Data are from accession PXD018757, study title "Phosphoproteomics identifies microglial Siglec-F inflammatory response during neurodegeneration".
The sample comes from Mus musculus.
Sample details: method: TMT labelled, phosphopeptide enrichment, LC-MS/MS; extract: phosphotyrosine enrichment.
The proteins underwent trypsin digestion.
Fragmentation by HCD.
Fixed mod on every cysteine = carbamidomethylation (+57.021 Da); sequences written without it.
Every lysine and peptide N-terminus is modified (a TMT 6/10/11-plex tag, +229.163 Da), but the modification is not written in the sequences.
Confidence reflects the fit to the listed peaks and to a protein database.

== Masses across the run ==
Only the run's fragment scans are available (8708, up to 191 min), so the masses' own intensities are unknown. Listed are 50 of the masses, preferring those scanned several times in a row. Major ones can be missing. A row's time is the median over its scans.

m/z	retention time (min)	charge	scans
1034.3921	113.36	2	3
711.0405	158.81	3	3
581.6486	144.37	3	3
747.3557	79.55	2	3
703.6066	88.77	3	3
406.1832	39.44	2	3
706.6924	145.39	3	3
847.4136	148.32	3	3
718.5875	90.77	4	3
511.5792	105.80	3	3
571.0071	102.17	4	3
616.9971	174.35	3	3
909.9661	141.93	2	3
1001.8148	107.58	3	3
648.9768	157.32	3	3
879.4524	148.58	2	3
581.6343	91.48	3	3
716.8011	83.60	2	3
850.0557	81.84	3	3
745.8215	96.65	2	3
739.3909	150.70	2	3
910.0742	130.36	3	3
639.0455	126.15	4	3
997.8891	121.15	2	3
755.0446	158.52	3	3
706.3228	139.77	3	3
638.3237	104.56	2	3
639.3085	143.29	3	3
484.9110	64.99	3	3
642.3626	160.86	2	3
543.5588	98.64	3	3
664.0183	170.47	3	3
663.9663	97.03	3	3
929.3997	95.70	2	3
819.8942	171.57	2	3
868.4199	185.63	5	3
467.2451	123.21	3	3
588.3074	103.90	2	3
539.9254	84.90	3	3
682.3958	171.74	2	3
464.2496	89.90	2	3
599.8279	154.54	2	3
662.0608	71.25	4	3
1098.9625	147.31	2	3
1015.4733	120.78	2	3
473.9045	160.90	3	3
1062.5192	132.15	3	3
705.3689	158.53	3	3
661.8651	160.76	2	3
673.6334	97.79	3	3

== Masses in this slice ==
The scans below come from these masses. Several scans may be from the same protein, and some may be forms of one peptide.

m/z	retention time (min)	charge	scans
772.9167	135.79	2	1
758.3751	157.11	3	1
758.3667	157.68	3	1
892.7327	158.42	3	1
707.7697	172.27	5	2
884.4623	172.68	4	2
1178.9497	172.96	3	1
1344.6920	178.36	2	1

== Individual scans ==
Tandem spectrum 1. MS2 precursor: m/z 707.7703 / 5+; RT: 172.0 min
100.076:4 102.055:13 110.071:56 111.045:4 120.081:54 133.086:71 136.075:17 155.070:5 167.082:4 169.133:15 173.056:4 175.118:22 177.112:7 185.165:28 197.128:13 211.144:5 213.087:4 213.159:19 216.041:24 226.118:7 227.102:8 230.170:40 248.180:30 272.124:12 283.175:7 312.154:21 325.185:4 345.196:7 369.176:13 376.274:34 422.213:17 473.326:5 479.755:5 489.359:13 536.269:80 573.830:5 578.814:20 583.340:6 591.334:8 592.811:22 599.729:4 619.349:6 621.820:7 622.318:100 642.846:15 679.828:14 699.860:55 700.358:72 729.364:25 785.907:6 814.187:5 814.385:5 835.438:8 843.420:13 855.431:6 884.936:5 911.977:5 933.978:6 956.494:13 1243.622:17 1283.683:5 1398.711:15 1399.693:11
Top candidate: DFVDHIDLVDPVDGVVLVDPEY[Phospho]LKER - secure
Source protein: Beta-arrestin-1 (Arrb1, Q8BWG8)
Fragment matches: 175.12 -> y1, 1243.62 -> y7, 622.32 -> y7++, 679.83 -> y8++, 729.36 -> y9++, 785.91 -> y10++, 835.44 -> y11++, 345.20 -> b1, 591.33 -> b3, 843.42 -> b5, 422.21 -> b5++, 956.49 -> b6, 536.27 -> b7++, 592.81 -> b8++, 1283.68 -> b9, 1398.71 -> b10, 699.86 -> b10++, 855.43 -> b13++, 169.13 -> int. PV-CO, 173.06 -> int. DG, 185.17 -> int. LV-CO, 197.13 -> int. PV, 213.09 -> int. DP, 213.16 -> int. LV, 227.10 -> int. PE, 272.12 -> int. VDG, 312.15 -> int. VDP, 369.18 -> int. PVDG, 102.06 -> E immonium, 110.07 -> H immonium, 120.08 -> F immonium, 136.08 -> Y immonium, 216.04 -> Y(ph) immonium, 230.17 -> whole tag, 700.36 -> b10++ 13C

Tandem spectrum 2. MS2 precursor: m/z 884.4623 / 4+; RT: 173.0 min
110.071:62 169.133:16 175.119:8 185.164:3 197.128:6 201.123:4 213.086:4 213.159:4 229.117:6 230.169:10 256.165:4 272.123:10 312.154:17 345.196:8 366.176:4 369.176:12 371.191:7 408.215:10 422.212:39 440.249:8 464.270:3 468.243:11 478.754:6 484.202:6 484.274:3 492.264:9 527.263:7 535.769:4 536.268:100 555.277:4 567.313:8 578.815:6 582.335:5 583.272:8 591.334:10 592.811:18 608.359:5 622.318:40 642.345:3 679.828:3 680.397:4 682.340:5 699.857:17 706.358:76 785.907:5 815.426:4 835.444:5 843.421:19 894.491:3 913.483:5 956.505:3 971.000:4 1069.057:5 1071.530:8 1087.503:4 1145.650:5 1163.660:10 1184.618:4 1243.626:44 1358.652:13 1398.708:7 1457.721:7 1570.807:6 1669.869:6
Same neutral mass as scan 1, at another charge. Shared peaks include that scan's b10, b10++, y1, y7, y7++, y8++, y10++ and y11++.
Top candidate: DFVDHIDLVDPVDGVVLVDPEY[Phospho]LKER - secure
Source protein: Beta-arrestin-1 (Arrb1, Q8BWG8)
Fragment matches: 175.12 -> y1, 1243.63 -> y7, 622.32 -> y7++, 1358.65 -> y8, 679.83 -> y8++, 1457.72 -> y9, 1570.81 -> y10, 785.91 -> y10++, 1669.87 -> y11, 835.44 -> y11++, 913.48 -> y13++, 971.00 -> y14++, 1069.06 -> y16++, 345.20 -> b1, 492.26 -> b2, 591.33 -> b3, 706.36 -> b4, 843.42 -> b5, 422.21 -> b5++, 956.51 -> b6, 478.75 -> b6++, 1071.53 -> b7, 536.27 -> b7++, 1184.62 -> b8, 592.81 -> b8++, 642.35 -> b9++, 1398.71 -> b10, 699.86 -> b10++, 527.26 -> b7-H2O++, 464.27 -> a2, 815.43 -> a5, 169.13 -> int. PV-CO, 185.16 -> int. LV-CO, 197.13 -> int. PV, 201.12 -> int. ID-CO, 213.09 -> int. DP, 213.16 -> int. LV, 229.12 -> int. ID, 256.17 -> int. GVV, 272.12 -> int. VDG, 312.15 -> int. VDP, 366.18 -> int. DHI, 369.18 -> int. PVDG, 371.19 -> int. VDGV, 468.24 -> int. PVDGV, 567.31 -> int. PVDGVV, 110.07 -> H immonium, 230.17 -> whole tag

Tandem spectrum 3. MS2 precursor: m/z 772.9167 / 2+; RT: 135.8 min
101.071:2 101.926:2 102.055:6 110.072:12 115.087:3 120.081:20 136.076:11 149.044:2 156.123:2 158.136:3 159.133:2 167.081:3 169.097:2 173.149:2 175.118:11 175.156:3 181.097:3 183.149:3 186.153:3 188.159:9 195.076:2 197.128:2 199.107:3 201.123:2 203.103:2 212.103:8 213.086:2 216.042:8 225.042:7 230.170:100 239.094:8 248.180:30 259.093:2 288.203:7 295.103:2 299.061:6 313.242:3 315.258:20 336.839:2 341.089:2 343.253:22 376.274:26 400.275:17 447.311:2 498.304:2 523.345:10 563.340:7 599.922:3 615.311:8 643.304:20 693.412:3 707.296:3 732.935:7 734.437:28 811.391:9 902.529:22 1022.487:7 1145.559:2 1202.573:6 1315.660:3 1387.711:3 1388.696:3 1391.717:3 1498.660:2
Top candidate: IGY[Phospho]PAPNFK - secure
Source protein: Peroxiredoxin-1 (Prdx1, P35700)
Fragment matches: 376.27 -> y1, 523.35 -> y2, 734.44 -> y4, 902.53 -> y6, 1145.56 -> y7, 1202.57 -> y8, 343.25 -> b1, 400.28 -> b2, 643.30 -> b3, 811.39 -> b5, 1022.49 -> b7, 315.26 -> a1, 615.31 -> a3, 169.10 -> int. PA, 212.10 -> int. PN, 341.09 -> int. Y[Phospho]P, 120.08 -> F immonium, 136.08 -> Y immonium, 216.04 -> Y(ph) immonium, 230.17 -> whole tag

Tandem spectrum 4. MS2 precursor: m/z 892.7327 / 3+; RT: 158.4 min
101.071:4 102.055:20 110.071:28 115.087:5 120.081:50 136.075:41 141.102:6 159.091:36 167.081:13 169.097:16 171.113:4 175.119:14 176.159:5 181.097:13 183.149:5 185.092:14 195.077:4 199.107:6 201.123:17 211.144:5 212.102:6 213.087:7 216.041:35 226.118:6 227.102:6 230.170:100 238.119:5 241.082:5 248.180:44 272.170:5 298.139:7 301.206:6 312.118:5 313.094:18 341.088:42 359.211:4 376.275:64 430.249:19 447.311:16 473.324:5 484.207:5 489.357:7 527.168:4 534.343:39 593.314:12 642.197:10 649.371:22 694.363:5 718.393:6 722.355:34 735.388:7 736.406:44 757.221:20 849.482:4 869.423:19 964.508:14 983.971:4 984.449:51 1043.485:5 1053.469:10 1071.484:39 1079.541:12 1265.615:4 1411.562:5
Top candidate: AEYEFDSPY[Phospho]WDDISDSAK - secure
Source protein: Calcium/calmodulin-dependent protein kinase type 1 (Camk1, Q91YS8) (or a close relative)
Fragment matches: 376.28 -> y1, 447.31 -> y2, 534.34 -> y3, 649.37 -> y4, 736.41 -> y5, 849.48 -> y6, 964.51 -> y7, 1079.54 -> y8, 1265.62 -> y9, 301.21 -> b1, 430.25 -> b2, 593.31 -> b3, 722.36 -> b4, 869.42 -> b5, 984.45 -> b6, 1071.48 -> b7, 1411.56 -> b9, 718.39 -> y5-H2O, 1053.47 -> b7-H2O, 694.36 -> a4, 1043.49 -> a7, 167.08 -> int. SP-H2O, 185.09 -> int. SP, 201.12 -> int. IS, 313.09 -> int. PY[Phospho]-CO, 341.09 -> int. PY[Phospho], 527.17 -> int. PY[Phospho]W, 642.20 -> int. PY[Phospho]WD, 757.22 -> int. PY[Phospho]WDD, 102.06 -> E immonium, 120.08 -> F immonium, 136.08 -> Y immonium, 159.09 -> W immonium, 216.04 -> Y(ph) immonium, 230.17 -> whole tag

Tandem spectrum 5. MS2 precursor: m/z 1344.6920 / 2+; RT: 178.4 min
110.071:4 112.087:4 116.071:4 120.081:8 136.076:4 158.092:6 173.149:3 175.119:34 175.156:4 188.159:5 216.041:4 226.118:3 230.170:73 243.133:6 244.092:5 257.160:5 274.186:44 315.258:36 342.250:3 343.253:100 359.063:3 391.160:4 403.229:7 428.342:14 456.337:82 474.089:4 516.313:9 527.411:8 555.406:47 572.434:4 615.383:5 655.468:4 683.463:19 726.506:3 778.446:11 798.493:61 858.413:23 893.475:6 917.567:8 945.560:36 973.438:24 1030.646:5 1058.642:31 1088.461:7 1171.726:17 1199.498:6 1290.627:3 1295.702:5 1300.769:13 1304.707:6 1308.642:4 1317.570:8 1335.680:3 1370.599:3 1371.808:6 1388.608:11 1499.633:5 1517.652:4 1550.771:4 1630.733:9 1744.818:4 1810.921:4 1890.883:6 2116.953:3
Top candidate: LIVQDFILEATQDDY[Phospho]VLEVR - secure
Source protein: Receptor-type tyrosine-protein phosphatase zeta (Ptprz1, B9EKR1)
Fragment matches: 175.12 -> y1, 274.19 -> y2, 403.23 -> y3, 516.31 -> y4, 615.38 -> y5, 858.41 -> y6, 973.44 -> y7, 1088.46 -> y8, 1317.57 -> y10, 1388.61 -> y11, 1517.65 -> y12, 1630.73 -> y13, 1890.88 -> y15, 343.25 -> b1, 456.34 -> b2, 555.41 -> b3, 683.46 -> b4, 798.49 -> b5, 945.56 -> b6, 1058.64 -> b7, 1171.73 -> b8, 1300.77 -> b9, 1371.81 -> b10, 158.09 -> y1-NH3, 257.16 -> y2-NH3, 1199.50 -> y9-NH3, 1370.60 -> y11-H2O, 1499.63 -> y12-H2O, 2116.95 -> y17-NH3, 315.26 -> a1, 428.34 -> a2, 527.41 -> a3, 655.47 -> a4, 917.57 -> a6, 1030.65 -> a7, 1295.70 -> parent-H3PO4++, 1335.68 -> parent-H2O++, 243.13 -> int. LE, 244.09 -> int. QD, 359.06 -> int. DY[Phospho], 391.16 -> int. QDF, 474.09 -> int. DDY[Phospho], 112.09 -> R-NH3 immonium, 120.08 -> F immonium, 136.08 -> Y immonium, 216.04 -> Y(ph) immonium, 230.17 -> whole tag

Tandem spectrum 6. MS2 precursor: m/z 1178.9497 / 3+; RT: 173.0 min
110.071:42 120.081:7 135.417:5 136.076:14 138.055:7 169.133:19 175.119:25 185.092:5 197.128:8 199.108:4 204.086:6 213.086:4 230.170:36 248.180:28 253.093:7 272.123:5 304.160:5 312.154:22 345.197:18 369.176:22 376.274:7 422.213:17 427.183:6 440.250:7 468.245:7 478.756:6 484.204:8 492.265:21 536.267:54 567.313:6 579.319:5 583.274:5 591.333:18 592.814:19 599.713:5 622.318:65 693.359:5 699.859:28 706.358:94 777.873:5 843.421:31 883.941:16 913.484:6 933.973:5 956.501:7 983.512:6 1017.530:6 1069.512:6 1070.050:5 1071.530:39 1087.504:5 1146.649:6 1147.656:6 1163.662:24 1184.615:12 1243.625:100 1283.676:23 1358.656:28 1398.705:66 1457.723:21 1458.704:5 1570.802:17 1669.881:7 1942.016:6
Same neutral mass as scan 2, in a different charge state and at about the same time. Recurring here: that scan's y1, y7, y7++, y8, y9, y10, y11 and y13++.
Top candidate: DFVDHIDLVDPVDGVVLVDPEY[Phospho]LKER - secure
Source protein: Beta-arrestin-1 (Arrb1, Q8BWG8)
Fragment matches: 175.12 -> y1, 304.16 -> y2, 1017.53 -> y5, 1243.63 -> y7, 622.32 -> y7++, 1358.66 -> y8, 1457.72 -> y9, 1570.80 -> y10, 1669.88 -> y11, 913.48 -> y13++, 345.20 -> b1, 492.27 -> b2, 591.33 -> b3, 706.36 -> b4, 843.42 -> b5, 422.21 -> b5++, 956.50 -> b6, 478.76 -> b6++, 1071.53 -> b7, 536.27 -> b7++, 1184.62 -> b8, 592.81 -> b8++, 1283.68 -> b9, 1398.71 -> b10, 699.86 -> b10++, 883.94 -> b14++, 169.13 -> int. PV-CO, 185.09 -> int. DP-CO, 197.13 -> int. PV, 213.09 -> int. DP, 253.09 -> int. DH, 272.12 -> int. VDG, 312.15 -> int. VDP, 369.18 -> int. PVDG, 427.18 -> int. DPVD, 468.25 -> int. PVDGV, 567.31 -> int. PVDGVV, 1069.51 -> int. PEY[Phospho]LKE, 110.07 -> H immonium, 120.08 -> F immonium, 136.08 -> Y immonium, 230.17 -> whole tag

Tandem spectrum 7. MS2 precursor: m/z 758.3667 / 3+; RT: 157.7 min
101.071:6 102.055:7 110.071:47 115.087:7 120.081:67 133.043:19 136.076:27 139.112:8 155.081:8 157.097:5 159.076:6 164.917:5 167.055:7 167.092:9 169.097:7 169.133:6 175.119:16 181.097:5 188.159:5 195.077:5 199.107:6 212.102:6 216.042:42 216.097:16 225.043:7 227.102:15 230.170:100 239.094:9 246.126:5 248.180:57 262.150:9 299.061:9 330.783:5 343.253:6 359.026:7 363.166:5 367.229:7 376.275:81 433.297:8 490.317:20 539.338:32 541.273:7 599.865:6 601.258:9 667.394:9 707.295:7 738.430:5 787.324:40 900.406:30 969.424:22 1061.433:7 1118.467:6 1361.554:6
Top candidate: QY[Phospho]ADICLFNTAQYK - probable
Source protein: Beta-arrestin-1 (Arrb1, Q8BWG8)
Fragment matches: 376.28 -> y1, 539.34 -> y2, 667.39 -> y3, 738.43 -> y4, 601.26 -> b2, 787.32 -> b4, 900.41 -> b5, 363.17 -> int. FNT, 101.07 -> Q immonium, 120.08 -> F immonium, 133.04 -> C(cam) immonium, 136.08 -> Y immonium, 216.04 -> Y(ph) immonium, 230.17 -> whole tag

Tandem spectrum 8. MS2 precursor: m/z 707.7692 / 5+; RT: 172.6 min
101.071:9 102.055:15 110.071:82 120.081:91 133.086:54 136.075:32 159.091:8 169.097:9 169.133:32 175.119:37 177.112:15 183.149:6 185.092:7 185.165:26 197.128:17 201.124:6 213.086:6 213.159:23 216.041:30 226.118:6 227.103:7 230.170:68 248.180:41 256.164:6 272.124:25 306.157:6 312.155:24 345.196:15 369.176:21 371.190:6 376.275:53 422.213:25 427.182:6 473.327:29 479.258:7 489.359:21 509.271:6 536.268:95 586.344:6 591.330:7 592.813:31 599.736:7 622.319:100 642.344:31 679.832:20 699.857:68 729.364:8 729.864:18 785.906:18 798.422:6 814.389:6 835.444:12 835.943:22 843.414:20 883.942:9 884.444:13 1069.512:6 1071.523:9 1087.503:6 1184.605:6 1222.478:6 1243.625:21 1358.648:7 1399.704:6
Same precursor as scan 1. The peaks in common include that scan's b10++, y1, y7, y7++, y8++, y9++, y10++ and y11++.
Top candidate: DFVDHIDLVDPVDGVVLVDPEY[Phospho]LKER - secure
Source protein: Beta-arrestin-1 (Arrb1, Q8BWG8)
Fragment matches: 175.12 -> y1, 509.27 -> y5++, 1243.63 -> y7, 622.32 -> y7++, 1358.65 -> y8, 679.83 -> y8++, 729.36 -> y9++, 785.91 -> y10++, 835.44 -> y11++, 345.20 -> b1, 591.33 -> b3, 843.41 -> b5, 422.21 -> b5++, 1071.52 -> b7, 536.27 -> b7++, 1184.61 -> b8, 592.81 -> b8++, 642.34 -> b9++, 699.86 -> b10++, 883.94 -> b14++, 169.13 -> int. PV-CO, 185.09 -> int. DP-CO, 185.17 -> int. LV-CO, 197.13 -> int. PV, 213.09 -> int. DP, 213.16 -> int. LV, 227.10 -> int. PE, 256.16 -> int. GVV, 272.12 -> int. VDG, 312.16 -> int. VDP, 369.18 -> int. PVDG, 371.19 -> int. VDGV, 427.18 -> int. DPVD, 479.26 -> int. HIDL, 1069.51 -> int. PEY[Phospho]LKE, 102.06 -> E immonium, 110.07 -> H immonium, 120.08 -> F immonium, 136.08 -> Y immonium, 216.04 -> Y(ph) immonium, 230.17 -> whole tag, 835.94 -> y11++ 13C, 884.44 -> b14++ 13C

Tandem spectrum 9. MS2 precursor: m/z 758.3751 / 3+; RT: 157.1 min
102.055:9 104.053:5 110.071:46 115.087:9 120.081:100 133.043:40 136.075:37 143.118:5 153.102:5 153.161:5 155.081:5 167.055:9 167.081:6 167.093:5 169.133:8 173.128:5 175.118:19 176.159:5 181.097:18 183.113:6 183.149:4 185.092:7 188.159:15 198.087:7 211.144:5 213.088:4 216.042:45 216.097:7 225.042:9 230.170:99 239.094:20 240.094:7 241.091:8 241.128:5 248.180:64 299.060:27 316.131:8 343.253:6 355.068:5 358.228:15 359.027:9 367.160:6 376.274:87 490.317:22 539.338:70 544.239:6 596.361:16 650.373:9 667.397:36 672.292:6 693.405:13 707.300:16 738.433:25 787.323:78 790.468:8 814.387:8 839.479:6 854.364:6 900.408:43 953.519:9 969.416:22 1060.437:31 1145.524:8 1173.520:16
Same precursor as scan 7. Recurring here: scan 7's b4, b5, y1, y2, y3 and y4.
Top candidate: QY[Phospho]ADICLFNTAQYK - secure
Source protein: Beta-arrestin-1 (Arrb1, Q8BWG8)
Fragment matches: 376.27 -> y1, 539.34 -> y2, 667.40 -> y3, 738.43 -> y4, 839.48 -> y5, 953.52 -> y6, 358.23 -> b1, 672.29 -> b3, 787.32 -> b4, 900.41 -> b5, 1060.44 -> b6, 1173.52 -> b7, 650.37 -> y3-NH3, 1145.52 -> a7, 198.09 -> int. NT-H2O, 216.10 -> int. NT, 120.08 -> F immonium, 133.04 -> C(cam) immonium, 136.08 -> Y immonium, 216.04 -> Y(ph) immonium, 230.17 -> whole tag

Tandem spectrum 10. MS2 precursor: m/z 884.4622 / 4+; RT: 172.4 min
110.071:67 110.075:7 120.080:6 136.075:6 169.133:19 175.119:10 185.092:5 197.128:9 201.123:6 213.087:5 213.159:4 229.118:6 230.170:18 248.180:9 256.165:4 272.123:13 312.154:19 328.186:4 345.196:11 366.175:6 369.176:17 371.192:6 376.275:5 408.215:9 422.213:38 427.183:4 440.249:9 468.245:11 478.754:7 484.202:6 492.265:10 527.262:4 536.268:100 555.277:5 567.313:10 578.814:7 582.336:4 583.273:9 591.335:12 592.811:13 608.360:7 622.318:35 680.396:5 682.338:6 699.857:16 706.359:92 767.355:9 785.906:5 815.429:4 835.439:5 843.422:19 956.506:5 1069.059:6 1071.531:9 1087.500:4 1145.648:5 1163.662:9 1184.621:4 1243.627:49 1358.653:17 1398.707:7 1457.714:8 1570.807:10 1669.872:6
Same precursor as scan 2. Recurring here: that scan's y7++, y8, y9, y10, y10++, y11, y11++ and y16++.
Top candidate: DFVDHIDLVDPVDGVVLVDPEY[Phospho]LKER - secure
Source protein: Beta-arrestin-1 (Arrb1, Q8BWG8)
Fragment matches: 175.12 -> y1, 1243.63 -> y7, 622.32 -> y7++, 1358.65 -> y8, 1457.71 -> y9, 1570.81 -> y10, 785.91 -> y10++, 1669.87 -> y11, 835.44 -> y11++, 1069.06 -> y16++, 345.20 -> b1, 492.27 -> b2, 591.34 -> b3, 706.36 -> b4, 843.42 -> b5, 422.21 -> b5++, 956.51 -> b6, 478.75 -> b6++, 1071.53 -> b7, 536.27 -> b7++, 1184.62 -> b8, 592.81 -> b8++, 1398.71 -> b10, 699.86 -> b10++, 527.26 -> b7-H2O++, 169.13 -> int. PV-CO, 185.09 -> int. DP-CO, 197.13 -> int. PV, 201.12 -> int. ID-CO, 213.09 -> int. DP, 213.16 -> int. LV, 229.12 -> int. ID, 256.17 -> int. GVV, 272.12 -> int. VDG, 312.15 -> int. VDP, 328.19 -> int. DLV, 366.18 -> int. DHI, 369.18 -> int. PVDG, 371.19 -> int. VDGV, 427.18 -> int. DPVD, 468.25 -> int. PVDGV, 567.31 -> int. PVDGVV, 110.07 -> H immonium, 120.08 -> F immonium, 136.08 -> Y immonium, 230.17 -> whole tag

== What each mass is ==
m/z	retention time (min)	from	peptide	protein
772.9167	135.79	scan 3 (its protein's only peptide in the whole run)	IGY[Phospho]PAPNFK	Prdx1 (rests on one peptide)
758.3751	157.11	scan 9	QY[Phospho]ADICLFNTAQYK	Arrb1
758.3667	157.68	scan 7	QY[Phospho]ADICLFNTAQYK	Arrb1
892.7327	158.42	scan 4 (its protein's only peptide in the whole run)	AEYEFDSPY[Phospho]WDDISDSAK	Camk1 (or a close relative) (rests on one peptide)
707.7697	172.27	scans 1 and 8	DFVDHIDLVDPVDGVVLVDPEY[Phospho]LKER	Arrb1
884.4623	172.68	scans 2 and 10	DFVDHIDLVDPVDGVVLVDPEY[Phospho]LKER	Arrb1
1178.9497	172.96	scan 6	DFVDHIDLVDPVDGVVLVDPEY[Phospho]LKER	Arrb1
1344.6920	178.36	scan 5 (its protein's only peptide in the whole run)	LIVQDFILEATQDDY[Phospho]VLEVR	Ptprz1 (rests on one peptide)

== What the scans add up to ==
- Scans 1, 2, 6, 7, 8, 9 and 10: 2 peptides of Beta-arrestin-1 (Arrb1, Q8BWG8). These scans cover residues 26-51 and 237-250 of its 418 residues.